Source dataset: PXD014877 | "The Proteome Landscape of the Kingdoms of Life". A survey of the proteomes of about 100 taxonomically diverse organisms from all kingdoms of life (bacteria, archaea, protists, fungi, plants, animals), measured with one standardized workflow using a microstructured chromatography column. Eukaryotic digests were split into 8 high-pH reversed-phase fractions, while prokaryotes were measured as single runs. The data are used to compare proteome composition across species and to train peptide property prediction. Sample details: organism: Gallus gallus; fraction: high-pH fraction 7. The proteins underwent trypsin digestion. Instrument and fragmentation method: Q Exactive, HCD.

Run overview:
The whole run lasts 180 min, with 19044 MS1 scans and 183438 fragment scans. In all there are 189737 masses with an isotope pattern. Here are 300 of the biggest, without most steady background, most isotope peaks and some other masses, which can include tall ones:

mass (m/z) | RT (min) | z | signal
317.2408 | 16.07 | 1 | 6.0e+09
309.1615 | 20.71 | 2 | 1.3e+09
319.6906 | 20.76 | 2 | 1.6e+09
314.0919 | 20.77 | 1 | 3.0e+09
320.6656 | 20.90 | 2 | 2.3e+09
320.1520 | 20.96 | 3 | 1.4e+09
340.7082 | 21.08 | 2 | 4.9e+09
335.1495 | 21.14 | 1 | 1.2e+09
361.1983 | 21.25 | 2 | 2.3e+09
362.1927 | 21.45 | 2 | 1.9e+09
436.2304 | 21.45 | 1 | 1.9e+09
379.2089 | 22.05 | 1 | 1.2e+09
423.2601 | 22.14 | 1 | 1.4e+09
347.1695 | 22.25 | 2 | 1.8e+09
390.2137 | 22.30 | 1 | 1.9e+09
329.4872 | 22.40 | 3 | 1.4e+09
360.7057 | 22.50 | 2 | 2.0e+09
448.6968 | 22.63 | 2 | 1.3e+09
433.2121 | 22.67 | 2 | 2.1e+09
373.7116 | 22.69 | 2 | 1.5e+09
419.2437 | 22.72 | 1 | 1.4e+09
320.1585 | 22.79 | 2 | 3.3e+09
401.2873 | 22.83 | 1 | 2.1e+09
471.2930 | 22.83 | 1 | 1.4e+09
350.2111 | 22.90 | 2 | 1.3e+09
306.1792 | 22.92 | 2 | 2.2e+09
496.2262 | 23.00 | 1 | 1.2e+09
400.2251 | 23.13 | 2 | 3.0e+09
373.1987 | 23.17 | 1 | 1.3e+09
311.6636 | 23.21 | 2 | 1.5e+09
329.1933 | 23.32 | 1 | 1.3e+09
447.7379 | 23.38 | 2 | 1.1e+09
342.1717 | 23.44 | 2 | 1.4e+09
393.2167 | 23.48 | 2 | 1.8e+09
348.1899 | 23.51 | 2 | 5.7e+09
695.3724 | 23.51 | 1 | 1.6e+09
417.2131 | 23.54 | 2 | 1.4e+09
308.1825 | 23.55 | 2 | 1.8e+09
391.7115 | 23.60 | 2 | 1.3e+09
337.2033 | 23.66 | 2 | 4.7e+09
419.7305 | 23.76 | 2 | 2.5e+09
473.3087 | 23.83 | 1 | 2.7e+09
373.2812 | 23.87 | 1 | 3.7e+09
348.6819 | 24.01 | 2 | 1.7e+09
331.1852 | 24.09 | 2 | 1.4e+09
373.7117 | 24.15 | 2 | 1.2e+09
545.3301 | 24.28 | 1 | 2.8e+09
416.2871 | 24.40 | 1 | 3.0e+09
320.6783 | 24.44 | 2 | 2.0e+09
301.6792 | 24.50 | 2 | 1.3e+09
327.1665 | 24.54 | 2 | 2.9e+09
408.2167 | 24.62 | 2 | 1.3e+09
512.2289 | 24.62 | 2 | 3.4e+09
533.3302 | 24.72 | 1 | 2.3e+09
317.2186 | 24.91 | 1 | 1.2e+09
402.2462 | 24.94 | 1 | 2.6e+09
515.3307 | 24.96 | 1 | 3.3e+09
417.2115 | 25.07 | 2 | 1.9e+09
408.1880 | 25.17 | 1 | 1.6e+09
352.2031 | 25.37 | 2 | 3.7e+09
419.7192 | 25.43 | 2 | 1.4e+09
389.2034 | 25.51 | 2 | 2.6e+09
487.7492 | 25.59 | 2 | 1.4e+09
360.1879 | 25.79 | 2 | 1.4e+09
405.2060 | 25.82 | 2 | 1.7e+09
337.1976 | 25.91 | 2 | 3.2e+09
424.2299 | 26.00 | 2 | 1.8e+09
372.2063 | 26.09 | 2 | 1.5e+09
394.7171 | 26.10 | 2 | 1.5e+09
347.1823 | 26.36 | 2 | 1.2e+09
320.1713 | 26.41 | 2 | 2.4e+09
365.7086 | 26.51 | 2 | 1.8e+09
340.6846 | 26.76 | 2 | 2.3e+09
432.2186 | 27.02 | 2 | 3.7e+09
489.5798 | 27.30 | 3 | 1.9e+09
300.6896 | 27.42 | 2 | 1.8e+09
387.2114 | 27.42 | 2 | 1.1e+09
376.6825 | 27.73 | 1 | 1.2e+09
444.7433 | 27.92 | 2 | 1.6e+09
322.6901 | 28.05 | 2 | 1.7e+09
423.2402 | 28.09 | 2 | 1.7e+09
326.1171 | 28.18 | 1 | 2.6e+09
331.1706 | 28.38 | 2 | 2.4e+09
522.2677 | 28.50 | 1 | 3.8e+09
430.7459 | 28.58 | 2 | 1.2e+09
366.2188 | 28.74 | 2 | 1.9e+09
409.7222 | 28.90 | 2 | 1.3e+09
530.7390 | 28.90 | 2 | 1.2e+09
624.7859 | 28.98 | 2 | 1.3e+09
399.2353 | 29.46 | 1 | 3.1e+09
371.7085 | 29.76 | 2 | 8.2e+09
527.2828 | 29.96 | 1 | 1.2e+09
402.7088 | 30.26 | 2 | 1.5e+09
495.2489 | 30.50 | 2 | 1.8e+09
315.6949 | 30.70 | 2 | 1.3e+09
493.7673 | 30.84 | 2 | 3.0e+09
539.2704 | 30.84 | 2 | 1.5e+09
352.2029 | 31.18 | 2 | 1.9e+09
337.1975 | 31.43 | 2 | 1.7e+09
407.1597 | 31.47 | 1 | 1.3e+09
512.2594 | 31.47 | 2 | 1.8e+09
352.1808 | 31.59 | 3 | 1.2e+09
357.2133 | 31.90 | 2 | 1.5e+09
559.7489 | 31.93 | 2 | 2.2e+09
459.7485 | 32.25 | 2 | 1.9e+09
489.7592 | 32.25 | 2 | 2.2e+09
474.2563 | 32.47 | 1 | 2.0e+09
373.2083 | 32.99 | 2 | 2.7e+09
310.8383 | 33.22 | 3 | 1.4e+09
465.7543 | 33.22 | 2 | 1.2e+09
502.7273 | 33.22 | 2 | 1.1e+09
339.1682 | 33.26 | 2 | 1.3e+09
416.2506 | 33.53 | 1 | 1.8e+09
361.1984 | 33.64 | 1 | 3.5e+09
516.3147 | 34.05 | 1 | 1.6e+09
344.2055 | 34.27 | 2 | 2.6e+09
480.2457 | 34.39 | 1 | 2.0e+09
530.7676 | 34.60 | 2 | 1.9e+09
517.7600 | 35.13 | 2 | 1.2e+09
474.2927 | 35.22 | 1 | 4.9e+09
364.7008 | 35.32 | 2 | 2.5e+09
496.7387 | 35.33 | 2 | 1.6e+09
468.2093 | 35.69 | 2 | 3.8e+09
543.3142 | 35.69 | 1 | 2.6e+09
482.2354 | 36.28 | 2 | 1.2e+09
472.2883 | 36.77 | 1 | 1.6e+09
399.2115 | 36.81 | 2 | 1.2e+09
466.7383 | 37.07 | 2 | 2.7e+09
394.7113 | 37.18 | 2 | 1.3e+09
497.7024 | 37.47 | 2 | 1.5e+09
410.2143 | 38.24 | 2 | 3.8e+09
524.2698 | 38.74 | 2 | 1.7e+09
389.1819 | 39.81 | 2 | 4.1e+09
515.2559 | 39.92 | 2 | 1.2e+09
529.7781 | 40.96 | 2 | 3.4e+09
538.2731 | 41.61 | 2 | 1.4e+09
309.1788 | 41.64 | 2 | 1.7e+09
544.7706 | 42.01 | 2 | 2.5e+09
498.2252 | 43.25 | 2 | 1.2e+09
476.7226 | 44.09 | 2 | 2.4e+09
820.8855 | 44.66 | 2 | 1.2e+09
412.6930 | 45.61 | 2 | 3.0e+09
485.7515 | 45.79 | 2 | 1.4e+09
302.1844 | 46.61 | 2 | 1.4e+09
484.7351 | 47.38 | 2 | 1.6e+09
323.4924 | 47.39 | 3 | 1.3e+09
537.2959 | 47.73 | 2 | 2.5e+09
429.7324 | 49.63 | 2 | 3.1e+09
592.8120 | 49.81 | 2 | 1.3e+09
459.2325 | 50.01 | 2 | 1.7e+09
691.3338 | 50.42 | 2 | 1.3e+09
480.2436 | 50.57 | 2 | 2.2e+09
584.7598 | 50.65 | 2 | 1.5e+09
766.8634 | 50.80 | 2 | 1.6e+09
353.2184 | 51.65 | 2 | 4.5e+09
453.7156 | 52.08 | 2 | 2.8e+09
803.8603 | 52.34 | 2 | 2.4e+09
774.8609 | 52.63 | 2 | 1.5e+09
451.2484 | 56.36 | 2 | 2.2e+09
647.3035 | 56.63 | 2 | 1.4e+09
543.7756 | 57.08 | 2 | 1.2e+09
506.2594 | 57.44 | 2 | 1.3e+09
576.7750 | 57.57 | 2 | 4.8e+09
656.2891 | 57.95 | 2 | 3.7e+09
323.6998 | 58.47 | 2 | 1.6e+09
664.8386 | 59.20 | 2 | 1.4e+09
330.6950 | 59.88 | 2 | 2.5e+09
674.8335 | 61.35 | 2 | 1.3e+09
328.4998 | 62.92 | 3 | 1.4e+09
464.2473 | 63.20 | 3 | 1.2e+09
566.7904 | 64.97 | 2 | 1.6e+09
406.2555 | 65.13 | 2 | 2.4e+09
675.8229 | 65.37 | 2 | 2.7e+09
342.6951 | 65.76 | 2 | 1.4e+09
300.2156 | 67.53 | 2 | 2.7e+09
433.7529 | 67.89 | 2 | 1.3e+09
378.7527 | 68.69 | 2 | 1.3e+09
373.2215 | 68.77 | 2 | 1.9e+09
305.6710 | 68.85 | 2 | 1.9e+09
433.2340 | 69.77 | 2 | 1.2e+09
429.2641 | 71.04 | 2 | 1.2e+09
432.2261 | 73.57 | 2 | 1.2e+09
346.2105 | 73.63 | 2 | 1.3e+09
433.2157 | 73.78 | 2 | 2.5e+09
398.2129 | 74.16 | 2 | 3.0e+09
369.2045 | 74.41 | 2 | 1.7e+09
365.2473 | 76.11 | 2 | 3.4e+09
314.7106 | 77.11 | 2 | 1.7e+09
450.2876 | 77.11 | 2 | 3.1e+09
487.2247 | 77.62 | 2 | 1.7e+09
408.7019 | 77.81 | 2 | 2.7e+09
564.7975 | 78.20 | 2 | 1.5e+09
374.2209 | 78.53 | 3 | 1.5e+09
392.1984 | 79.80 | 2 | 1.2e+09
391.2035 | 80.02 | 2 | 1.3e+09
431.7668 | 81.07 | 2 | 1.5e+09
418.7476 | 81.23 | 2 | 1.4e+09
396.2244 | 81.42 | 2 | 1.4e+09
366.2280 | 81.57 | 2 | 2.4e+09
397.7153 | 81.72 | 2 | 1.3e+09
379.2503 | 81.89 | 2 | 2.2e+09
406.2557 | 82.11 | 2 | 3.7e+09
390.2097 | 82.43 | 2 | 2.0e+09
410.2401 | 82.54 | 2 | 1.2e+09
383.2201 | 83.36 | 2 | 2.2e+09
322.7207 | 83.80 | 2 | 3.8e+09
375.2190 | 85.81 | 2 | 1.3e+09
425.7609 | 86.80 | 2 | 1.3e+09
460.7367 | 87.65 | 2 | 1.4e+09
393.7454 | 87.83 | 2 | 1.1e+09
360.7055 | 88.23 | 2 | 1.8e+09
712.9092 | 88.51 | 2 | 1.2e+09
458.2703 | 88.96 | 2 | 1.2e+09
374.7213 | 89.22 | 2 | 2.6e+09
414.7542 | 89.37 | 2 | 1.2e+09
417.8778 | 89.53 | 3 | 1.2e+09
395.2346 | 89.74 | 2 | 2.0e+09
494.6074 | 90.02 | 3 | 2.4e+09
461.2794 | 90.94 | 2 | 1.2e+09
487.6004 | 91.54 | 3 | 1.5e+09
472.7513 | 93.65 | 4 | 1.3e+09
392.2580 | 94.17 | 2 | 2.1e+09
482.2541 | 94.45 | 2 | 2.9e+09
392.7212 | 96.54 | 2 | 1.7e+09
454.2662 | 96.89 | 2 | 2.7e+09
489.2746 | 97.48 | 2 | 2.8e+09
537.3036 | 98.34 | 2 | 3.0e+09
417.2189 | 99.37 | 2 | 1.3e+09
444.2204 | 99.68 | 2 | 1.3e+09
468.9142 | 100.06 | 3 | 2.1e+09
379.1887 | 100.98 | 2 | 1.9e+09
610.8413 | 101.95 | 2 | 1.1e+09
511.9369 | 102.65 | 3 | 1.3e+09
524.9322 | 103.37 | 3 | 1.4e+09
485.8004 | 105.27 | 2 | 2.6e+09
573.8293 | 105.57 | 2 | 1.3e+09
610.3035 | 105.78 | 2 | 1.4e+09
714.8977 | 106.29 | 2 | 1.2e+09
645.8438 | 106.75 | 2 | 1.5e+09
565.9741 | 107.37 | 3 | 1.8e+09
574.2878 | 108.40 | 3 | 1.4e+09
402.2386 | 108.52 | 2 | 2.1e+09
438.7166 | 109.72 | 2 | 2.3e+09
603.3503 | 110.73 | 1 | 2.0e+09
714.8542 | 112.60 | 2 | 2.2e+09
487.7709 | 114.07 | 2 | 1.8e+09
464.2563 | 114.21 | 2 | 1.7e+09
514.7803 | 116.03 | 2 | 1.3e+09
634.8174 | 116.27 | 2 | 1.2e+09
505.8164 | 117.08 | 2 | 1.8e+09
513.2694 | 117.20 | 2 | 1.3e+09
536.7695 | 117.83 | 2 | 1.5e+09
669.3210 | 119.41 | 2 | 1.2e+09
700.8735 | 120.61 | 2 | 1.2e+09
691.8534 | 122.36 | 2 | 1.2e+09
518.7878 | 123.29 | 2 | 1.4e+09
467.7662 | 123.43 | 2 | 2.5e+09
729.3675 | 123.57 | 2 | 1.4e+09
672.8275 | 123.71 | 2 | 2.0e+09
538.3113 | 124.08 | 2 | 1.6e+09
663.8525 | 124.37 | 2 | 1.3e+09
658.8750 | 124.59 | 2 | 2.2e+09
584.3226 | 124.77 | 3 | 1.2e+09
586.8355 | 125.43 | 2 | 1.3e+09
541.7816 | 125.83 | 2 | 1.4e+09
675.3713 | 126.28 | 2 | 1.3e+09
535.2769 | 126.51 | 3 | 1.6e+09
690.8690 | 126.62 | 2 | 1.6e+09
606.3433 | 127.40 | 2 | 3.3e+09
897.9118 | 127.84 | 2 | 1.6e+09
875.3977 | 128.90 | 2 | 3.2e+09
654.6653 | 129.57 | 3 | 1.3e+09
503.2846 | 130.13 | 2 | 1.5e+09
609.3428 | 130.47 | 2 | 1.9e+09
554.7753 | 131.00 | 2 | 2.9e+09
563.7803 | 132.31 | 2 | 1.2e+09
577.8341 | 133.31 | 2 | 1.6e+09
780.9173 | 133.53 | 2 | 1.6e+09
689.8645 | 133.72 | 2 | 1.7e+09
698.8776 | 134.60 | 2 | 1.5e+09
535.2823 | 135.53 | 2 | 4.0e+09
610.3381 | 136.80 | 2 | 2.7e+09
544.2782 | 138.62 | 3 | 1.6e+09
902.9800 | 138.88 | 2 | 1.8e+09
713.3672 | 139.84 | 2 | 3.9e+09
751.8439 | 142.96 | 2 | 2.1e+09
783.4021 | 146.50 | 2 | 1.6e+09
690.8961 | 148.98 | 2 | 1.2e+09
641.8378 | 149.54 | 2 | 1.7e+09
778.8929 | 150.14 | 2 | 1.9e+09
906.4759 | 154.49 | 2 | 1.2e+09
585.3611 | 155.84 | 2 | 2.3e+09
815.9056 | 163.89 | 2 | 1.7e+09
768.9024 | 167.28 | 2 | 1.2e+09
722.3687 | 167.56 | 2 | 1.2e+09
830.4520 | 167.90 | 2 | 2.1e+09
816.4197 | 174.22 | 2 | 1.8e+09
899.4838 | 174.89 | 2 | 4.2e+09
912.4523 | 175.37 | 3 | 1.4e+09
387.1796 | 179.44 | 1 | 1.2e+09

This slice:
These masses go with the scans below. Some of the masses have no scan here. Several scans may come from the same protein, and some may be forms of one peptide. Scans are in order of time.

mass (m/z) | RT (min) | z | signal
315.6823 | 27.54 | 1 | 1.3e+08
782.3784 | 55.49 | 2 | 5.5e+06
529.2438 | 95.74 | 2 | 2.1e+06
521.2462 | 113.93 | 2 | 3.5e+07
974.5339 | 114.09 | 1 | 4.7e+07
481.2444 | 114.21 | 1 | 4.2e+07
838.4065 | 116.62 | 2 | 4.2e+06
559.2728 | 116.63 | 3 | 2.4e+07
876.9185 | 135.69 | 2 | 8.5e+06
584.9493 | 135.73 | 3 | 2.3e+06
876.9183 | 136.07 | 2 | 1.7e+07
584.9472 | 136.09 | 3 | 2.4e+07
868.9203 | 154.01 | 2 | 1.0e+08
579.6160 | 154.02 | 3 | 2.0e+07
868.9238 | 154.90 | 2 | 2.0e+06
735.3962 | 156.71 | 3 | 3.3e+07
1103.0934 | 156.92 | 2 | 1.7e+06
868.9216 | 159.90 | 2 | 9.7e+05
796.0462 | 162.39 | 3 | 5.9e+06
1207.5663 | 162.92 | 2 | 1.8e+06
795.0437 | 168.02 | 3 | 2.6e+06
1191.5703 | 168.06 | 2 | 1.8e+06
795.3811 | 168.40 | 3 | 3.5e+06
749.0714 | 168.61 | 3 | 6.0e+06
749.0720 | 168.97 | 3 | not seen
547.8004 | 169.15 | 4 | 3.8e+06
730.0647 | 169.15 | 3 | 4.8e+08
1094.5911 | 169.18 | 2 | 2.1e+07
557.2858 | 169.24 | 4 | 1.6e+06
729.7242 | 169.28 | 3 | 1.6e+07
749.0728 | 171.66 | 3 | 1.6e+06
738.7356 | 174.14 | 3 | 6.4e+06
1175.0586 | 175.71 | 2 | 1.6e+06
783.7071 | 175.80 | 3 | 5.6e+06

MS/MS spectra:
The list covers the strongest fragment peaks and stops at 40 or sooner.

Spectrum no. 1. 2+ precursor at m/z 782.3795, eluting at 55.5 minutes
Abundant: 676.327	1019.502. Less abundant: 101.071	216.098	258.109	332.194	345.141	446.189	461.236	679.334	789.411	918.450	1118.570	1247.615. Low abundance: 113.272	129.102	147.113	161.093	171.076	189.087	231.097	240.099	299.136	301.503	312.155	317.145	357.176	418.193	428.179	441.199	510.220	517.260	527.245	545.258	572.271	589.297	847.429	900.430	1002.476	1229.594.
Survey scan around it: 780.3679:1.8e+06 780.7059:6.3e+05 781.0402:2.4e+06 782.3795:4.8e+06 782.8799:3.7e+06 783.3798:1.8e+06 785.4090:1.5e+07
Fragment annotation:
mz,ion
1019.50,y9
676.33,y6
1118.57,y10
101.07,immonium Q
446.19,b4
789.41,y7
918.45,y8
1247.62,y11
258.11,int. QE
332.19,y3
679.33,y12-H2O²⁺
461.24,y4
216.10,int. SQ
345.14,int. SQE
545.26,b5
589.30,y5
317.15,b3
299.14,b3-H2O
357.18,int. QEV
147.11,y1
189.09,b2
161.09,a2
231.10,int. TQ(deam)
129.10,y1-H2O
527.25,b5-H2O
1229.59,y11-H2O
517.26,a5
418.19,a4
428.18,b4-H2O
171.08,b2-H2O
240.10,int. QE-H2O
1002.48,y9-NH3
572.27,y5-NH3
Proposed sequence: TSQEVTQ(deam)LSQEGQK
P(correct): 0.99

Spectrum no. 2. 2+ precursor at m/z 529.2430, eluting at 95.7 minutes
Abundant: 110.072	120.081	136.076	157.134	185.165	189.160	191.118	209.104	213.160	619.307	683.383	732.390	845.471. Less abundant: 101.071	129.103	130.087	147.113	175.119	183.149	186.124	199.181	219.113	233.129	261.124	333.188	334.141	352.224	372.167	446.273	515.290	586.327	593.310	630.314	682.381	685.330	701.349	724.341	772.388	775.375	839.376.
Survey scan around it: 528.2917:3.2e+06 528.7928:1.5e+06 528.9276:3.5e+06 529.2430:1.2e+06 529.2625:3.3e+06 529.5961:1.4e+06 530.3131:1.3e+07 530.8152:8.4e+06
Fragment annotation:
mz,ion
120.08,immonium F
191.12,a2
775.38,y7-CH4SO
839.38,y7
175.12,y1
219.11,b2
593.31,y5
334.14,b3
333.19,y3
724.34,y6
446.27,y4
Proposed sequence: AFDMM(ox)LTGR
P(correct): 0.95

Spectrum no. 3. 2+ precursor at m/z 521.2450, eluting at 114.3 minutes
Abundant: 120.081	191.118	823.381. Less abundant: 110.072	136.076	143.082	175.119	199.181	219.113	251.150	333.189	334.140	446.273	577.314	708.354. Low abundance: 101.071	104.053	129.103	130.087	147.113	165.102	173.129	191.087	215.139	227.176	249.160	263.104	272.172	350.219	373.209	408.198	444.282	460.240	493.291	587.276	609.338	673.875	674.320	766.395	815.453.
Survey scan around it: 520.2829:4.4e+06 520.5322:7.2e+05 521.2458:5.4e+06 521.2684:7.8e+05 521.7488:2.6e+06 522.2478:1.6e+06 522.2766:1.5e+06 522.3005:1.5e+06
Against scan 2, the neutral mass is about 16.00 Da lighter. The peaks in common include scan 2's b2, b3, y1, y3 and y4. Shifted by that mass: that scan's y5 to 577.31, y6 to 708.35, y7 to 823.38.
Fragment annotation:
mz,ion
120.08,immonium F
823.38,y7
191.12,a2
708.35,y6
577.31,y5
334.14,b3
446.27,y4
175.12,y1
219.11,b2
333.19,y3
263.10,int. FD
104.05,immonium M
215.14,int. LT
Proposed sequence: AFDMMLTGR
P(correct): 0.99

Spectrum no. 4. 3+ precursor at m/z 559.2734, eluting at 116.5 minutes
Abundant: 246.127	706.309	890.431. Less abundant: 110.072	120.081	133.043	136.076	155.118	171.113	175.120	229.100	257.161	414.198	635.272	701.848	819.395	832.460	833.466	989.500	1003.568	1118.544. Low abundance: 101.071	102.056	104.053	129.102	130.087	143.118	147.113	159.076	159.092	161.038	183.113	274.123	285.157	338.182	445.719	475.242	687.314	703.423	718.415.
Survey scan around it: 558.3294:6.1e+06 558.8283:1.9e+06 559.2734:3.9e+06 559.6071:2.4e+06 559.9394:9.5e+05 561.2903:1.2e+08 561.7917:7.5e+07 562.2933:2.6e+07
Fragment annotation:
mz,ion
246.13,a2
890.43,y7
706.31,y5
819.40,y6
989.50,y8
133.04,a1
635.27,y4
1118.54,y9
136.08,immonium Y
110.07,immonium H
701.85,y13²⁺
175.12,y1
171.11,int. LG
274.12,b2
687.31,b7
143.12,int. LG-CO
285.16,int. LGGG
475.24,y3
445.72,y7²⁺
102.06,immonium E
338.18,y2
Proposed sequence: C(cam)LGGGLEVAIAC(cam)HYR
P(correct): 0.99

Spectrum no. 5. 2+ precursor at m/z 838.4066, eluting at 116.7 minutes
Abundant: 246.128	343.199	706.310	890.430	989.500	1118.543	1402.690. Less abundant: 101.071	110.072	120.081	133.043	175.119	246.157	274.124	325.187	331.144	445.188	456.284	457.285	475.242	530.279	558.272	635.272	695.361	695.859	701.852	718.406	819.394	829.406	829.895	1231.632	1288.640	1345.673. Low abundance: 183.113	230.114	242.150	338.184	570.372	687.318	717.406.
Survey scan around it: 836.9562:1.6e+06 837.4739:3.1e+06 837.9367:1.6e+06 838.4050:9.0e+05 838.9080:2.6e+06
The same neutral mass as scan 4, at another charge and at about the same time. Recurring here: that scan's y3, y4, y5, y6, y7, y8, y9 and y13²⁺.
Fragment annotation:
mz,ion
246.13,a2
890.43,y7
1402.69,y13
1118.54,y9
989.50,y8
706.31,y5
819.39,y6
274.12,b2
331.14,b3
1345.67,y12
175.12,y1
635.27,y4
1288.64,y11
530.28,a6
829.90,precursor-NH3²⁺
475.24,y3
133.04,a1
1231.63,y10
110.07,immonium H
829.41,precursor-H2O²⁺
445.19,b5
701.85,y13²⁺
558.27,b6
687.32,b7
338.18,y2
Proposed sequence: C(cam)LGGGLEVAIAC(cam)HYR
P(correct): 0.99

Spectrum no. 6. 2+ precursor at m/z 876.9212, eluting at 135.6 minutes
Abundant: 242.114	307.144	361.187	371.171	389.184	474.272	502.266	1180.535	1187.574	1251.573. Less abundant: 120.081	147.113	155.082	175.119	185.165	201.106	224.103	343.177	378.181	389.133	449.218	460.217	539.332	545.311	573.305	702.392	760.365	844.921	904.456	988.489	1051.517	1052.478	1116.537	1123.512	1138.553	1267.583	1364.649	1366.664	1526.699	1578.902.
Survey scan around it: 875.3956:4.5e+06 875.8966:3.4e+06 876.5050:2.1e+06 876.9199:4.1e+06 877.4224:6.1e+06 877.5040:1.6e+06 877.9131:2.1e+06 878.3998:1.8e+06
Fragment annotation:
mz,ion
389.18,b4
1251.57,y12
1180.54,y11
242.11,b3
361.19,a4
1187.57,y12-CH4SO
474.27,a5
307.14,y2
371.17,b4-H2O
502.27,b5
449.22,y4
1116.54,y11-CH4SO
378.18,y3
573.31,b6
844.92,precursor-CH4SO²⁺
545.31,a6
155.08,b2
1052.48,y9
1364.65,y13
224.10,b3-H2O
147.11,y1
120.08,immonium F
1123.51,y10
760.37,y7-CH4SO
Proposed sequence: PGSFIAGADIDM(ox)IAAC(cam)K
P(correct): 0.99

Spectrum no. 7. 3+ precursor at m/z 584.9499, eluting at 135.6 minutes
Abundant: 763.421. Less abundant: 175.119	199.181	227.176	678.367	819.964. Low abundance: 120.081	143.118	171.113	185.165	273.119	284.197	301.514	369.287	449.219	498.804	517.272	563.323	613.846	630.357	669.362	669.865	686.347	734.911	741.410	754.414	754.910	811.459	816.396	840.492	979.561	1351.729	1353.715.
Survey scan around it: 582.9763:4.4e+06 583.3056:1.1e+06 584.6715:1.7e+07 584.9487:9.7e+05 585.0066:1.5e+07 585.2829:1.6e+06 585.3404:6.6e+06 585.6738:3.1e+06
Fragment annotation:
mz,ion
120.08,immonium F
449.22,y4
816.40,b9
Proposed sequence: PGSFIAGADIDM(ox)IAAC(cam)K
P(correct): 0.55
Not ruled out: other - 0.45

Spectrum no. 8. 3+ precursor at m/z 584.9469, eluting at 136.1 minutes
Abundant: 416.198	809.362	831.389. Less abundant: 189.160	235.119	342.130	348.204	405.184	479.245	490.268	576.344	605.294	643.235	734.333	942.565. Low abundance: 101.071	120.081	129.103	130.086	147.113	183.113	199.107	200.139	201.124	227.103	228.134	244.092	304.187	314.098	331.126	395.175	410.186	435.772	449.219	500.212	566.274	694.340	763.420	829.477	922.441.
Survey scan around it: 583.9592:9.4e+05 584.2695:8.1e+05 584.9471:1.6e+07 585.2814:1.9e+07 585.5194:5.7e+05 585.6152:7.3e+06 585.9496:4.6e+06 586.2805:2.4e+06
Fragment annotation:
mz,ion
147.11,y1
129.10,y1-H2O
130.09,y1-NH3
449.22,y4
120.08,immonium F
Proposed sequence: PGSFIAGADIDM(ox)IAAC(cam)K
P(correct): 0.50
Not ruled out: PHLHYHHHLHHC(cam)K - 0.05; other - 0.45

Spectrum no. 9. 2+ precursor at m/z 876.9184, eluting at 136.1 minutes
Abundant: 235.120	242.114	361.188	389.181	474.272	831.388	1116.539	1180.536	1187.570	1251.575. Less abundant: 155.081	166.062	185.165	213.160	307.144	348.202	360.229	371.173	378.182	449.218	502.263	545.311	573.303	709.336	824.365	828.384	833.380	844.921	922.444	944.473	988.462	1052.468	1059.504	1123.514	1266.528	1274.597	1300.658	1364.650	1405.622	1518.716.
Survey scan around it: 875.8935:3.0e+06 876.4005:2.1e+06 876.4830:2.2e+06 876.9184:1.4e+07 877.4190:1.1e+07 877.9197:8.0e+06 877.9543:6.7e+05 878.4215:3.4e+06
Same precursor as scan 6. Recurring here: scan 6's y2, y3, y4, y9, y10, y11, y12 and y13.
Fragment annotation:
mz,ion
389.18,b4
1251.58,y12
1180.54,y11
1187.57,y12-CH4SO
361.19,a4
242.11,b3
474.27,a5
1116.54,y11-CH4SO
371.17,b4-H2O
502.26,b5
449.22,y4
307.14,y2
844.92,precursor-CH4SO²⁺
573.30,b6
1364.65,y13
378.18,y3
545.31,a6
828.38,y16²⁺
155.08,b2
1052.47,y9
1300.66,y13-CH4SO
709.34,y6
1123.51,y10
824.37,y7
Proposed sequence: PGSFIAGADIDM(ox)IAAC(cam)K
P(correct): 0.99

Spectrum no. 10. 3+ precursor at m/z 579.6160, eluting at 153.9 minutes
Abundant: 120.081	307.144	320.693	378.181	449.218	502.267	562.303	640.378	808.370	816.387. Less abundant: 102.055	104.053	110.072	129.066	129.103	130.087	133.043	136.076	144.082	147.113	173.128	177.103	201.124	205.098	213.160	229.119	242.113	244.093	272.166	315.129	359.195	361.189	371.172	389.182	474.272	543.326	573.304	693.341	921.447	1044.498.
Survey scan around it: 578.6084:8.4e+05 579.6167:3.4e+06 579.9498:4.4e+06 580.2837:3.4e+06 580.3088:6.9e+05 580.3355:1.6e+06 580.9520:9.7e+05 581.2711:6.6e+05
Against scan 9, the neutral mass is about 16.00 Da lighter. Shared peaks include scan 9's b3, b4, b5, b6, y2, y3 and y4. Shifted by that mass: scan 9's y6 to 693.34, y7 to 808.37.
Fragment annotation:
mz,ion
449.22,y4
808.37,y7
120.08,immonium F
816.39,b9
307.14,y2
562.30,y5
378.18,y3
502.27,b5
201.12,int. DI-CO
693.34,y6
147.11,y1
1044.50,b11
389.18,b4
104.05,immonium M
129.10,y1-H2O
573.30,b6
474.27,a5
244.09,int. GAD
130.09,y1-NH3
315.13,int. AGAD
229.12,int. DI
242.11,b3
361.19,a4
133.04,immonium C(cam)
129.07,int. AG
921.45,y8
371.17,b4-H2O
Proposed sequence: PGSFIAGADIDMIAAC(cam)K
P(correct): 0.99

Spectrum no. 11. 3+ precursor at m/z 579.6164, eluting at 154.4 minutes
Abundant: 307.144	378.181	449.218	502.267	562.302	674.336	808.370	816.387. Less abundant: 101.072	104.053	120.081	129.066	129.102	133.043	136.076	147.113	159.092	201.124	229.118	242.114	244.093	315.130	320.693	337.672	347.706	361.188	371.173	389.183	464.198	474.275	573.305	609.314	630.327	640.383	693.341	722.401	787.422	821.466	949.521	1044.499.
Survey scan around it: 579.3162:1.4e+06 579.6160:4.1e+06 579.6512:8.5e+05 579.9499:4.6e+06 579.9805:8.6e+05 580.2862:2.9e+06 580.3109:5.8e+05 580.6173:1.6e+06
The same precursor as scan 10. Shared peaks include scan 10's b11, y1, y2, y3, y4, y5, y6 and y7.
Fragment annotation:
mz,ion
449.22,y4
808.37,y7
816.39,b9
307.14,y2
562.30,y5
378.18,y3
502.27,b5
389.18,b4
1044.50,b11
693.34,y6
201.12,int. DI-CO
104.05,immonium M
101.07,int. AG-CO
120.08,immonium F
573.31,b6
147.11,y1
474.28,a5
244.09,int. GAD
242.11,b3
315.13,int. AGAD
129.10,y1-H2O
361.19,a4
630.33,b7
129.07,int. AG
133.04,immonium C(cam)
229.12,int. DI
371.17,b4-H2O
Proposed sequence: PGSFIAGADIDMIAAC(cam)K
P(correct): 0.99

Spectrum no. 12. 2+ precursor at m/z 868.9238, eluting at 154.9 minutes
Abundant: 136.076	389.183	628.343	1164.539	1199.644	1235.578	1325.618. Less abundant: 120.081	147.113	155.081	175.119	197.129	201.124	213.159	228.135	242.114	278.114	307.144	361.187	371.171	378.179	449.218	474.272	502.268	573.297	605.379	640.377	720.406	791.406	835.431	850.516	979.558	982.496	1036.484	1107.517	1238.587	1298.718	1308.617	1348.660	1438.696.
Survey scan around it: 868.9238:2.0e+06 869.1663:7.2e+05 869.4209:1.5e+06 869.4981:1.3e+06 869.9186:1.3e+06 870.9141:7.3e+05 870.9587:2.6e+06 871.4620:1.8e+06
Same neutral mass as scan 11, at another charge and at about the same time. Shared peaks include scan 11's b3, b4, b5, b6, y1, y2, y3 and y4.
Fragment annotation:
mz,ion
1235.58,y12
1164.54,y11
389.18,b4
361.19,a4
242.11,b3
449.22,y4
502.27,b5
474.27,a5
1348.66,y13
120.08,immonium F
307.14,y2
371.17,b4-H2O
155.08,b2
573.30,b6
378.18,y3
1036.48,y9
147.11,y1
1107.52,y10
Proposed sequence: PGSFIAGADIDMIAAC(cam)K
P(correct): 0.99

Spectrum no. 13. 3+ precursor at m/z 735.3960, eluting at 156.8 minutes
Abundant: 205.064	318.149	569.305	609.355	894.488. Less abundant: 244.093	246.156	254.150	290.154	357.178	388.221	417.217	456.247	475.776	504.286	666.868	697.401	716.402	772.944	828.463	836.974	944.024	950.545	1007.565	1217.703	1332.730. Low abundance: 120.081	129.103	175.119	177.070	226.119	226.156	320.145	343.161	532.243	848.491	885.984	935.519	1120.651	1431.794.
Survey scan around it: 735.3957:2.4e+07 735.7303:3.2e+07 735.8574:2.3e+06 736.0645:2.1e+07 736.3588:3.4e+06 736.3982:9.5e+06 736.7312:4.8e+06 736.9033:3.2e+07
Fragment annotation:
mz,ion
609.36,y12²⁺
318.15,b3
205.06,b2
569.31,y5
894.49,y17²⁺
944.02,y18²⁺
1217.70,y12
290.15,a3
716.40,y14²⁺
246.16,y2
666.87,y13²⁺
950.55,y9
1007.57,y10
772.94,y15²⁺
504.29,y10²⁺
254.15,b3-CH4SO
475.78,y9²⁺
836.97,y16²⁺
357.18,int. DQL
1332.73,y13
697.40,y6
244.09,int. DQ
456.25,int. LVDQ
828.46,y16-NH3²⁺
417.22,b4
343.16,int. VDQ
532.24,b5
177.07,a2
175.12,y1
1431.79,y14
1120.65,y11
226.16,int. KP
Proposed sequence: M(ox)GLVDQLVDPLGPGVKPPEAR
P(correct): 0.99

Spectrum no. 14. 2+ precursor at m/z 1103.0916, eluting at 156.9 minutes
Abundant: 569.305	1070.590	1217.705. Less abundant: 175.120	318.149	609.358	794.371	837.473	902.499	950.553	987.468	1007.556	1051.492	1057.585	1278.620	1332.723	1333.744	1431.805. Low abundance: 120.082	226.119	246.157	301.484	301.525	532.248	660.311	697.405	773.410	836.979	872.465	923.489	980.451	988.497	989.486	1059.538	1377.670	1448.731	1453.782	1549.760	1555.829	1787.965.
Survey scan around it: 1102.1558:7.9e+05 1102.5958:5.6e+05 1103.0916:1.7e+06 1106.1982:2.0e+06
Fragment annotation:
mz,ion
1217.71,y12
569.31,y5
1332.72,y13
1007.56,y10
318.15,b3
1431.81,y14
609.36,y12²⁺
950.55,y9
175.12,y1
837.47,y16²⁺ isotope
697.41,y6
246.16,y2
872.47,b8
836.98,y16²⁺
923.49,b9-CH4SO
532.25,b5
1787.97,y17
660.31,b6
Proposed sequence: M(ox)GLVDQLVDPLGPGVKPPEAR isolated at M+1
P(correct): 0.99

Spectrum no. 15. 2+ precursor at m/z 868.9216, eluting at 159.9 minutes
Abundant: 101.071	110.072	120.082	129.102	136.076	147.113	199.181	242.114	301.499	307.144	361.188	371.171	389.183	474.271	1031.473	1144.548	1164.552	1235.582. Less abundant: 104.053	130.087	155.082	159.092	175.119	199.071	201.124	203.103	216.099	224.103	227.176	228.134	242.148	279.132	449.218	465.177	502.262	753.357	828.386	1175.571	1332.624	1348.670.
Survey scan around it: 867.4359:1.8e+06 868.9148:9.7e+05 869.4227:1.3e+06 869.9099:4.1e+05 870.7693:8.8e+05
Same neutral mass as scan 11, at another charge, but 5 min later. Recurring here: scan 11's b3, b4, b5, y1, y2 and y4.
Fragment annotation:
mz,ion
1235.58,y12
389.18,b4
242.11,b3
120.08,immonium F
1164.55,y11
147.11,y1
129.10,y1-H2O
361.19,a4
307.14,y2
474.27,a5
371.17,b4-H2O
449.22,y4
502.26,b5
130.09,y1-NH3
155.08,b2
1348.67,y13
224.10,b3-H2O
104.05,immonium M
242.15,int. IAG
Proposed sequence: PGSFIAGADIDMIAAC(cam)K
P(correct): 0.99

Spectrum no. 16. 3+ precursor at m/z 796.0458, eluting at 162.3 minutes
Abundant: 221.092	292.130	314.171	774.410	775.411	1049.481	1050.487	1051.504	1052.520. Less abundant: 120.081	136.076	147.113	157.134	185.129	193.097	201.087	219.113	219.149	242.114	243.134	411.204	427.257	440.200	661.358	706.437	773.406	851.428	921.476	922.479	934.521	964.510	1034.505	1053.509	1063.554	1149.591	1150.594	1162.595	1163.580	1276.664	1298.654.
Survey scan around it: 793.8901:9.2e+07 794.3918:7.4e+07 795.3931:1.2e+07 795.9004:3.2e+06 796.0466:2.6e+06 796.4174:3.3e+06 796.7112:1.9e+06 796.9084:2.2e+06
Fragment annotation:
mz,ion
120.08,immonium F
851.43,y7
964.51,y8
147.11,y1
661.36,y6
Proposed sequence: QLNAEFTEVM(ox)NEIW(kyn)TNEAVK
P(correct): 0.40
Not ruled out: other - 0.60

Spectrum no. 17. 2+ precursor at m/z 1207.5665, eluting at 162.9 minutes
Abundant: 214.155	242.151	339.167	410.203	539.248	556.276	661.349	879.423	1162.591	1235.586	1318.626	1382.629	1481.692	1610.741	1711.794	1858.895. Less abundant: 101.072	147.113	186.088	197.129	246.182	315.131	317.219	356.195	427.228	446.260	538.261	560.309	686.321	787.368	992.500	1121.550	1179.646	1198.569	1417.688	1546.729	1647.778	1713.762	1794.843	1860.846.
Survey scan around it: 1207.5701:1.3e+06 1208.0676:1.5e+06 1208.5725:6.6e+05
Fragment annotation:
mz,ion
539.25,b5-NH3
879.42,y7
339.17,b3-NH3
1382.63,y11
410.20,b4-NH3
1235.59,y10
1711.79,y14
1481.69,y12
242.15,b2
214.16,a2
1318.63,y11-CH4SO
556.28,b5
1610.74,y13
661.35,y6
992.50,y8
427.23,b4
1198.57,precursor-H2O²⁺
1121.55,y9
147.11,y1
538.26,b5-H2O
560.31,y5
315.13,int. NAE
356.20,b3
686.32,b6-NH3
186.09,int. NA
787.37,b7-NH3
101.07,a1
317.22,y3
446.26,y4
246.18,y2
Proposed sequence: QLNAEFTEVM(ox)NEIW(diox)TNEAVK
P(correct): 0.90

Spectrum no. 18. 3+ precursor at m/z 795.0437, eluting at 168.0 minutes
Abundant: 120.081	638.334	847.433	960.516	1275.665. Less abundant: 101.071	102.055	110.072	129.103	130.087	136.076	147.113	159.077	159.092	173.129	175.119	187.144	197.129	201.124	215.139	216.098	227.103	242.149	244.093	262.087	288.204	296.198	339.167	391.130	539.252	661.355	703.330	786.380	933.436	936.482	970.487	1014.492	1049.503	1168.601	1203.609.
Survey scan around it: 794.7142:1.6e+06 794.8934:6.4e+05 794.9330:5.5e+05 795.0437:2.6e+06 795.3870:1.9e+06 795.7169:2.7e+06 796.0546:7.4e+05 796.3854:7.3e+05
Fragment annotation:
mz,ion
847.43,y7
960.52,y8
120.08,immonium F
661.36,y6
101.07,a1
147.11,y1
159.09,immonium W
339.17,b3-NH3
1203.61,y10
244.09,int. NE
129.10,y1-H2O
1014.49,b9-H2O
216.10,int. TN
786.38,b7-H2O
130.09,y1-NH3
102.06,immonium E
391.13,int. M(ox)NE
242.15,b2
539.25,b5-NH3
703.33,b6
933.44,b8
262.09,int. M(ox)N
Proposed sequence: QLNAEFTEVM(ox)NEIWTNEAVK isolated at M+1
P(correct): 0.75
Not ruled out: QLNAEFTEVM(ox)N(deam)EIWTNEAVK - 0.15

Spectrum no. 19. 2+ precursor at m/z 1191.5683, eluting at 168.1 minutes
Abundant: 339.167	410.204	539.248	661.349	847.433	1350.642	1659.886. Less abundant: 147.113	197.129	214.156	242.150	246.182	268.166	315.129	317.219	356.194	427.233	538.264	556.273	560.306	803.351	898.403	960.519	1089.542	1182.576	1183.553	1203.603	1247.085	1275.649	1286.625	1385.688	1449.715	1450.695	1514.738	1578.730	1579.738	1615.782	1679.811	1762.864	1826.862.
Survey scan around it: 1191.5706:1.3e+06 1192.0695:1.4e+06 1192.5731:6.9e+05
Compared with scan 17, this peptide measures about 32.00 Da lighter. The peaks in common include that scan's b3, b4, b5, y1, y2, y3, y5 and y6. Moved by the same mass: scan 17's y7 to 847.43, y8 to 960.52, y10 to 1203.60, y11 to 1350.64, y12 to 1449.72.
Fragment annotation:
mz,ion
847.43,y7
661.35,y6
339.17,b3-NH3
410.20,b4-NH3
539.25,b5-NH3
1350.64,y11
1203.60,y10
1679.81,y14
960.52,y8
214.16,a2
1449.72,y12
242.15,b2
1826.86,y15
315.13,int. NAE
1579.74,y13 isotope
556.27,b5
356.19,b3
1578.73,y13
560.31,y5
246.18,y2
538.26,b5-H2O
1182.58,precursor-H2O²⁺
317.22,y3
1762.86,y15-CH4SO
427.23,b4
147.11,y1
Proposed sequence: QLNAEFTEVM(ox)NEIWTNEAVK
P(correct): 0.99

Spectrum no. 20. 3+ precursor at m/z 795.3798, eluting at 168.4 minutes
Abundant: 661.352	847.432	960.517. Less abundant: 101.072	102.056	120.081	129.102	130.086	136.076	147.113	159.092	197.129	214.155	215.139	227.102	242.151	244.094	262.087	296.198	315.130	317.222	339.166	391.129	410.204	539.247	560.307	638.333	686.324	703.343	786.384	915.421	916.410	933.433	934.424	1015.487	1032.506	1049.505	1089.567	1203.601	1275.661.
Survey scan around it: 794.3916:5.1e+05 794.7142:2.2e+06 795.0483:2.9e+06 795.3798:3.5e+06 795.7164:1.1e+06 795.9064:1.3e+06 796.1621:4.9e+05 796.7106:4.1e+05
Fragment annotation:
mz,ion
847.43,y7
960.52,y8
661.35,y6
339.17,b3-NH3
159.09,immonium W
147.11,y1
214.16,a2
120.08,immonium F
244.09,int. NE
410.20,b4-NH3
1203.60,y10
262.09,int. M(ox)N
391.13,int. M(ox)NE
915.42,b8-H2O
242.15,b2
933.43,b8
560.31,y5
129.10,y1-H2O
315.13,int. NAE
539.25,b5-NH3
102.06,immonium E
130.09,y1-NH3
1032.51,b9
703.34,b6
317.22,y3
916.41,b8-NH3
101.07,a1
786.38,b7-H2O
1089.57,y9
Proposed sequence: QLNAEFTEVM(ox)NEIWTNEAVK isolated at M+2
P(correct): 0.98

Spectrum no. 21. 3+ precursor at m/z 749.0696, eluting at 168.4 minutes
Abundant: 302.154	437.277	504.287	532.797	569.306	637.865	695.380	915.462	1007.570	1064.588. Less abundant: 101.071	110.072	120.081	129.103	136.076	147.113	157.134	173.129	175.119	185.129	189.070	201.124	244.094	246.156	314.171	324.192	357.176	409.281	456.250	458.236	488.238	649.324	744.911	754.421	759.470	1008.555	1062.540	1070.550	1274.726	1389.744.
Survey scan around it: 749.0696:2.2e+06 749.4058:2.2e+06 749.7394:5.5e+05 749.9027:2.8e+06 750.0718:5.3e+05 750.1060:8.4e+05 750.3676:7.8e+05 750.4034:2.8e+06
Relative to scan 13, the neutral mass is about 41.02 Da heavier. Shared peaks include that scan's y1, y2 and y5.
Fragment annotation:
mz,ion
637.87,y12²⁺
569.31,y5
302.15,b3
532.80,y10²⁺
1007.57,y9
695.38,y13²⁺
504.29,y9²⁺
1064.59,y10
189.07,b2
1274.73,y12
754.42,y6
244.09,int. DQ
101.07,immonium Q
744.91,y14²⁺
246.16,y2
357.18,int. DQL
175.12,y1
456.25,int. LVDQ
1389.74,y13
Proposed sequence: MGLVDQLVDPLGPGVK(cam)PPEAR
P(correct): 0.90

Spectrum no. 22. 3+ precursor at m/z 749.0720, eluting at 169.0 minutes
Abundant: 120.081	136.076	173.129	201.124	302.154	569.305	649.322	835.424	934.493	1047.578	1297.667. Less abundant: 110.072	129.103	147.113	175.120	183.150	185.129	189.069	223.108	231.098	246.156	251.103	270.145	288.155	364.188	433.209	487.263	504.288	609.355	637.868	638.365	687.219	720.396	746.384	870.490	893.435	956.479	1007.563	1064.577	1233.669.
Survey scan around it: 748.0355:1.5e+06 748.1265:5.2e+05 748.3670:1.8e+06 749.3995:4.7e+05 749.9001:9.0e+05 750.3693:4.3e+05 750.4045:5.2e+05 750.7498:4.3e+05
Fragment annotation:
mz,ion
569.31,y5
302.15,b3
638.37,y12²⁺ isotope
637.87,y12²⁺
246.16,y2
189.07,b2
175.12,y1
504.29,y9²⁺
1007.56,y9
1064.58,y10
Proposed sequence: MGLVDQLVDPLGPGVK(cam)PPEAR
P(correct): 0.35
Not ruled out: other - 0.65

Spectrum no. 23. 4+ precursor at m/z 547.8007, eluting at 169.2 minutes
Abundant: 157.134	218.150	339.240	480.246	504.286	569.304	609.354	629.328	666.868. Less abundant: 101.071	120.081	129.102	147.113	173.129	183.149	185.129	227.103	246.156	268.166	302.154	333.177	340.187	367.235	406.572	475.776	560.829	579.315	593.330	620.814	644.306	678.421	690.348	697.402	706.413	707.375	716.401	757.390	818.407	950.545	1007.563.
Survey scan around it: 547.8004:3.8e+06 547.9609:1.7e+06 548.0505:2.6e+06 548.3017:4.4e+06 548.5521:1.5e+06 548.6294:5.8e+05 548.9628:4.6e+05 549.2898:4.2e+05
Compared with scan 21, this peptide measures about 57.01 Da lighter. Recurring here: that scan's b3, y2 and y5. Shifted by that mass, divided by the ion's charge: scan 21's y6 to 697.40, y9 to 950.55, y9²⁺ to 475.78, y10 to 1007.56, y10²⁺ to 504.29.
Fragment annotation:
mz,ion
609.35,y12²⁺
569.30,y5
504.29,y10²⁺
666.87,y13²⁺
246.16,y2
101.07,immonium Q
475.78,y9²⁺
644.31,b6
268.17,int. PLG
560.83,y11²⁺
1007.56,y10
302.15,b3
697.40,y6
950.55,y9
757.39,b7
716.40,y14²⁺
406.57,y12³⁺
Proposed sequence: MGLVDQLVDPLGPGVKPPEAR
P(correct): 0.99

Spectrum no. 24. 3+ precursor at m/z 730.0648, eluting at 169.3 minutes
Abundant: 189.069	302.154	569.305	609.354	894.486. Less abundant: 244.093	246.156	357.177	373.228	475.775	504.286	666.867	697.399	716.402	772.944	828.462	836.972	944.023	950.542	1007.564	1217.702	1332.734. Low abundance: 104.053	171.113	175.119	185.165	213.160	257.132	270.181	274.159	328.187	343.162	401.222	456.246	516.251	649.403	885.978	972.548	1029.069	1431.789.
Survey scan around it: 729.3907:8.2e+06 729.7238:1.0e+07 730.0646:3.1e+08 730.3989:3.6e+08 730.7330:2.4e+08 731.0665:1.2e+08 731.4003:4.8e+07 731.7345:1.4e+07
The same neutral mass as scan 23, in a different charge state and at about the same time. Recurring here: scan 23's y6, y9, y9²⁺, y10, y10²⁺, y12²⁺, y13²⁺ and y14²⁺.
Fragment annotation:
mz,ion
609.35,y12²⁺
302.15,b3
894.49,y17²⁺
569.31,y5
189.07,b2
716.40,y14²⁺
666.87,y13²⁺
772.94,y15²⁺
1217.70,y12
246.16,y2
1007.56,y10
950.54,y9
504.29,y10²⁺
244.09,int. DQ
357.18,int. DQL
944.02,y18²⁺
828.46,y16-NH3²⁺
836.97,y16²⁺
1332.73,y13
697.40,y6
373.23,a4
475.78,y9²⁺
343.16,int. VDQ
456.25,int. LVDQ
185.17,int. LV-CO
104.05,immonium M
401.22,b4
274.16,a3
175.12,y1
516.25,b5
270.18,int. GLV
1431.79,y14
171.11,int. GL
328.19,int. LVD
885.98,y17-NH3²⁺
1029.07,y20²⁺
213.16,int. LV
Proposed sequence: MGLVDQLVDPLGPGVKPPEAR
P(correct): 0.99

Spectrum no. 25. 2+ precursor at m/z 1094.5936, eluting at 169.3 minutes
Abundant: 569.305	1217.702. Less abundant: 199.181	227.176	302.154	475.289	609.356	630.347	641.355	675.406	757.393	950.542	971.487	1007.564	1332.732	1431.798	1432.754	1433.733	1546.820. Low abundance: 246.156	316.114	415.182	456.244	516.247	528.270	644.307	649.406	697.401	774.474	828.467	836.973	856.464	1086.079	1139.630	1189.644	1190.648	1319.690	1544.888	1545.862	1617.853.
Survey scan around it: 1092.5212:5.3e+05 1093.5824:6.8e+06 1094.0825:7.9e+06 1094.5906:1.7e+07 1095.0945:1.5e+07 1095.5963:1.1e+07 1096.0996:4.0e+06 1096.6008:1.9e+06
The same neutral mass as scan 24, at another charge and at about the same time. Shared peaks include scan 24's y6, y9, y10, y12, y12²⁺, y13, y14 and y16²⁺.
Fragment annotation:
mz,ion
1217.70,y12
569.31,y5
1332.73,y13
971.49,b9
1431.80,y14
1007.56,y10
609.36,y12²⁺
757.39,b7
950.54,y9
302.15,b3
246.16,y2
836.97,y16²⁺
697.40,y6
644.31,b6
856.46,b8
456.24,int. LVDQ
828.47,y16-NH3²⁺
1544.89,y15
516.25,b5
1086.08,precursor-NH3²⁺
Proposed sequence: MGLVDQLVDPLGPGVKPPEAR
P(correct): 0.99

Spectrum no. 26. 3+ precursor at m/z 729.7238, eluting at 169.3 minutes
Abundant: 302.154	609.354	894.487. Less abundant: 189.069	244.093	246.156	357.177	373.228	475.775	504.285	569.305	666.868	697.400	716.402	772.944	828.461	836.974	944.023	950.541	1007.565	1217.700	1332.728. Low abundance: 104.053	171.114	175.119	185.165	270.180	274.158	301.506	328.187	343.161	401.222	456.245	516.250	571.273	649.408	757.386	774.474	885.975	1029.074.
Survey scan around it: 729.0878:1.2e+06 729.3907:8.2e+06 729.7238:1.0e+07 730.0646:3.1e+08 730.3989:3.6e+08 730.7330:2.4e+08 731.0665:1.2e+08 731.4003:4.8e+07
Fragment annotation: -
Proposed sequence: unknown

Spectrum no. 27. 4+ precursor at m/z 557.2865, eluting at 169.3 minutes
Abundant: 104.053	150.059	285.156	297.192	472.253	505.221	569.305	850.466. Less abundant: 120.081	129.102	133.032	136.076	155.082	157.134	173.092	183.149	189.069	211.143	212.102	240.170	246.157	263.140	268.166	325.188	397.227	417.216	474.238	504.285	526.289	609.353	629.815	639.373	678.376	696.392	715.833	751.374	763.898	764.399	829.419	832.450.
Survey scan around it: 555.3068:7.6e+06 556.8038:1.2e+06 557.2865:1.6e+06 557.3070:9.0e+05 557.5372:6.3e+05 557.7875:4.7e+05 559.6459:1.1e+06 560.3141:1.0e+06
Fragment annotation:
mz,ion
569.31,y5
285.16,y5²⁺
472.25,y4
104.05,immonium M
829.42,b16²⁺
246.16,y2
609.35,y12²⁺
325.19,int. LGPG
268.17,int. PLG
212.10,int. GPG
189.07,b2
504.29,y10²⁺
Proposed sequence: MGLVDQLVDPLGPGVKPPEAR with a calcium ion in place of two protons (+37.947 Da) (unlocalised)
P(correct): 0.40
Not ruled out: other - 0.60

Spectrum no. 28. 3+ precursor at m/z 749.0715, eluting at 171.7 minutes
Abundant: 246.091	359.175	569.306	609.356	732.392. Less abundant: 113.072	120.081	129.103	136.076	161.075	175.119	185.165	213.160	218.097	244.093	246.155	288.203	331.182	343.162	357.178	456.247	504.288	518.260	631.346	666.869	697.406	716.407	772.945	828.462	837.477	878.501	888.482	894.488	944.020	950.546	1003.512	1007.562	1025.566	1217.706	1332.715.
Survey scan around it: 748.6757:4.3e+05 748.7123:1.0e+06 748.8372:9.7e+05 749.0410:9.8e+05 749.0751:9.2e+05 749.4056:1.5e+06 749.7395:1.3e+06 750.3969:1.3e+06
The same precursor as scan 21, but 3 min later. A modification may sit on another residue here, which would move the fragments between the two sites. Recurring here: scan 21's y1, y2 and y5.
Fragment annotation:
mz,ion
246.09,b2
609.36,y12²⁺
359.18,b3
569.31,y5
894.49,y17²⁺
1217.71,y12
161.08,a1
666.87,y13²⁺
944.02,y18²⁺
716.41,y14²⁺
950.55,y9
185.17,int. LV-CO
244.09,int. DQ
1007.56,y10
772.95,y15²⁺
504.29,y10²⁺
175.12,y1
246.16,y2
697.41,y6
213.16,int. LV
218.10,a2
357.18,int. DQL
828.46,y16-NH3²⁺
456.25,int. LVDQ
331.18,a3
343.16,int. VDQ
Proposed sequence: (cam)-MGLVDQLVDPLGPGVKPPEAR
P(correct): 0.65
Not ruled out: M(cam)GLVDQLVDPLGPGVKPPEAR - 0.05; other - 0.30

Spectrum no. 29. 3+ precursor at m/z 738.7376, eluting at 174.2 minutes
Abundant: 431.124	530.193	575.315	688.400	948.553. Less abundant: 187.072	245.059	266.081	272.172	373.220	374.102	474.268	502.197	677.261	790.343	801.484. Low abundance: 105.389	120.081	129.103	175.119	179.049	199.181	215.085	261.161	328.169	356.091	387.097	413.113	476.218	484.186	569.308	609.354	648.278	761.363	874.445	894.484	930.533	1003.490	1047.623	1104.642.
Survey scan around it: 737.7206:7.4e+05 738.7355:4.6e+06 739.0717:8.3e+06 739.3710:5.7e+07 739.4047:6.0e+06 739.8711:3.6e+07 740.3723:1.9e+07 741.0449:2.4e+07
Fragment annotation:
mz,ion
575.32,y5
688.40,y6
272.17,y2
373.22,y3
474.27,y4
175.12,y1
Proposed sequence: C(cam)PRWSLLRITGGQLTTTPR isolated at M+1
P(correct): 0.90

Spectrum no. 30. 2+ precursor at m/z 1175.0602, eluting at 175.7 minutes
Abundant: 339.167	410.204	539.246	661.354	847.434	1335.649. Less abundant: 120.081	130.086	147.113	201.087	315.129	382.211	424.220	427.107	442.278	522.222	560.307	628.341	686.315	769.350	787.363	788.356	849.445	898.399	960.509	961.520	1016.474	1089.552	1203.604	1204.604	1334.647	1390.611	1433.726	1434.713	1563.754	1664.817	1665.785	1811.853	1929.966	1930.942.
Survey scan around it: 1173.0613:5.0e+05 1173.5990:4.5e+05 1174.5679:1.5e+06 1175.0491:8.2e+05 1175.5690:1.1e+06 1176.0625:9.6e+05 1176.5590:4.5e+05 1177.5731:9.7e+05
Against scan 19, this peptide measures about 33.02 Da lighter. The peaks in common include that scan's y1, y5, y6, y7, y8 and y10.
Fragment annotation:
mz,ion
410.20,b4
539.25,b5
339.17,b3
847.43,y7
1335.65,y11 isotope
661.35,y6
1334.65,y11
1204.60,y10 isotope
686.32,b6
147.11,y1
1203.60,y10
898.40,b8-H2O
769.35,b7-H2O
560.31,y5
522.22,b5-NH3
201.09,int. AE
120.08,immonium F
1433.73,y12
787.36,b7
961.52,y8 isotope
315.13,int. NAE
382.21,a4
960.51,y8
1089.55,y9
130.09,y1-NH3
Proposed sequence: (pyro)-QLNAEFTEVMNEIWTNEAVK
P(correct): 0.99

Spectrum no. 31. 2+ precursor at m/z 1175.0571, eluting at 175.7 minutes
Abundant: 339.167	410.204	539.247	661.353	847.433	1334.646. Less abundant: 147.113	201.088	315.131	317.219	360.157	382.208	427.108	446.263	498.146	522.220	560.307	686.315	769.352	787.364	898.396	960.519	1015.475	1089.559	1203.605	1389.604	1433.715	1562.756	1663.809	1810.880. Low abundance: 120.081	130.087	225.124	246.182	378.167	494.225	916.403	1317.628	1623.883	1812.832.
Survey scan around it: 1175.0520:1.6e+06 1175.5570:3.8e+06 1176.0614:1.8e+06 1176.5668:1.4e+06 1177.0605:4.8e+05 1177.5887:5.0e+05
The same precursor as scan 30 and at about the same time. Recurring here: that scan's y5, y6, y7, y8, y9, y10, y11 and y12.
Fragment annotation:
mz,ion
539.25,b5
410.20,b4
339.17,b3
847.43,y7
1334.65,y11
661.35,y6
686.32,b6
1203.61,y10
898.40,b8-H2O
1433.72,y12
769.35,b7-H2O
960.52,y8
1663.81,y14
201.09,int. AE
560.31,y5
522.22,b5-NH3
147.11,y1
1562.76,y13
315.13,int. NAE
787.36,b7
1389.60,b12
382.21,a4
1089.56,y9
1015.48,b9
1810.88,y15
317.22,y3
360.16,int. EVM
446.26,y4
130.09,y1-NH3
246.18,y2
378.17,int. EFT
225.12,b2
916.40,b8
1317.63,y11-NH3
120.08,immonium F
Proposed sequence: (pyro)-QLNAEFTEVMNEIWTNEAVK
P(correct): 0.99

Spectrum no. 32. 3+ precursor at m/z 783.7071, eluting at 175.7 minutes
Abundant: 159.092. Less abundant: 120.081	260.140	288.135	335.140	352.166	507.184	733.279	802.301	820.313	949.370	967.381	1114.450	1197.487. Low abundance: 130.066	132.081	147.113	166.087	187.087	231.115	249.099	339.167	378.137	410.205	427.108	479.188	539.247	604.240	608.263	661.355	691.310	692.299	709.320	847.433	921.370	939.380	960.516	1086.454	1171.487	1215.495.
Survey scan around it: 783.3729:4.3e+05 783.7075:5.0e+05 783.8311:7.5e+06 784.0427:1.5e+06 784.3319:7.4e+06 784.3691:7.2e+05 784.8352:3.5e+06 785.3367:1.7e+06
Same neutral mass as scan 31, at another charge and at about the same time. The peaks in common include scan 31's b3, b4, b5, y1, y6, y7 and y8.
Fragment annotation:
mz,ion
159.09,immonium W
120.08,immonium F
847.43,y7
339.17,b3
410.21,b4
661.36,y6
539.25,b5
147.11,y1
960.52,y8
Proposed sequence: (pyro)-QLNAEFTEVMNEIWTNEAVK
P(correct): 0.90

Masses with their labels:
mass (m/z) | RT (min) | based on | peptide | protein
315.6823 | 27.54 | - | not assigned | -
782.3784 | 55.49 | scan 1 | TSQEVTQ(deam)LSQEGQK | HADHA
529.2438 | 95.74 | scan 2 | AFDMM(ox)LTGR | HADHA
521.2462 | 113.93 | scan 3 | AFDMMLTGR | HADHA
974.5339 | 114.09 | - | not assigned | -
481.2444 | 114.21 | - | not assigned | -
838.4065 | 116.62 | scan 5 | C(cam)LGGGLEVAIAC(cam)HYR | HADHA
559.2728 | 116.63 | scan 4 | C(cam)LGGGLEVAIAC(cam)HYR | HADHA
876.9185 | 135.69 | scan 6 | PGSFIAGADIDM(ox)IAAC(cam)K | HADHA
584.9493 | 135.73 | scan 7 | PGSFIAGADIDM(ox)IAAC(cam)K (uncertain) | HADHA, if the peptide is right
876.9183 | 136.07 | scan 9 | PGSFIAGADIDM(ox)IAAC(cam)K | HADHA
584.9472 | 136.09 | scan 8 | PGSFIAGADIDM(ox)IAAC(cam)K (uncertain) | HADHA, if the peptide is right
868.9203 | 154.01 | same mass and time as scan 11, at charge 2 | PGSFIAGADIDMIAAC(cam)K | HADHA
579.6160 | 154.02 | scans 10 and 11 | PGSFIAGADIDMIAAC(cam)K | HADHA
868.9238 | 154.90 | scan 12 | PGSFIAGADIDMIAAC(cam)K | HADHA
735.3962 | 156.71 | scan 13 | M(ox)GLVDQLVDPLGPGVKPPEAR | HADHA
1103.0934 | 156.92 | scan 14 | M(ox)GLVDQLVDPLGPGVKPPEAR isolated at M+1 | HADHA
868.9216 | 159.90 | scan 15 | PGSFIAGADIDMIAAC(cam)K | HADHA
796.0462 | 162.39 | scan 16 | QLNAEFTEVM(ox)NEIW(kyn)TNEAVK (only a guess) | HADHA, if the peptide is right
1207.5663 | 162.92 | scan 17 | QLNAEFTEVM(ox)NEIW(diox)TNEAVK | HADHA
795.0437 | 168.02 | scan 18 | QLNAEFTEVM(ox)NEIWTNEAVK isolated at M+1 (uncertain) | HADHA
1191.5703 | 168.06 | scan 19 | QLNAEFTEVM(ox)NEIWTNEAVK | HADHA
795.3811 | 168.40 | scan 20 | QLNAEFTEVM(ox)NEIWTNEAVK isolated at M+2 | HADHA
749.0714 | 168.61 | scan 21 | MGLVDQLVDPLGPGVK(cam)PPEAR | HADHA
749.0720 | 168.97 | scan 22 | MGLVDQLVDPLGPGVK(cam)PPEAR (only a guess) | HADHA, if the peptide is right
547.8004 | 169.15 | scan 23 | MGLVDQLVDPLGPGVKPPEAR | HADHA
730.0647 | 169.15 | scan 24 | MGLVDQLVDPLGPGVKPPEAR | HADHA
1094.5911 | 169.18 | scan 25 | MGLVDQLVDPLGPGVKPPEAR | HADHA
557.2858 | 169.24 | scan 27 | MGLVDQLVDPLGPGVKPPEAR with a calcium ion in place of two protons (+37.947 Da) (unlocalised) (only a guess) | HADHA, if the peptide is right
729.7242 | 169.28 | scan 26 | not assigned | -
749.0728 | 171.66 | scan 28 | (cam)-MGLVDQLVDPLGPGVKPPEAR (uncertain) | HADHA, if the peptide is right
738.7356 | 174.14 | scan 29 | C(cam)PRWSLLRITGGQLTTTPR isolated at M+1 | -
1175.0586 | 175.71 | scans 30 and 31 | (pyro)-QLNAEFTEVMNEIWTNEAVK | HADHA
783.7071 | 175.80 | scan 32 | (pyro)-QLNAEFTEVMNEIWTNEAVK | HADHA

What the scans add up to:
- Scans 1, 2, 3, 4, 5, 6, 9, 10, 11, 12, 13, 14, 15, 17, 18, 19, 20, 21, 23, 24, 25, 30, 31 and 32: 6 peptides of Trifunctional enzyme subunit alpha, mitochondrial (HADHA, A0A8V0YB61). These scans cover residues 100-119, 128-158, 178-192, 230-238 and 248-268 of its 796 residues. Scans 7, 8, 16, 22, 27 and 28 may belong here too.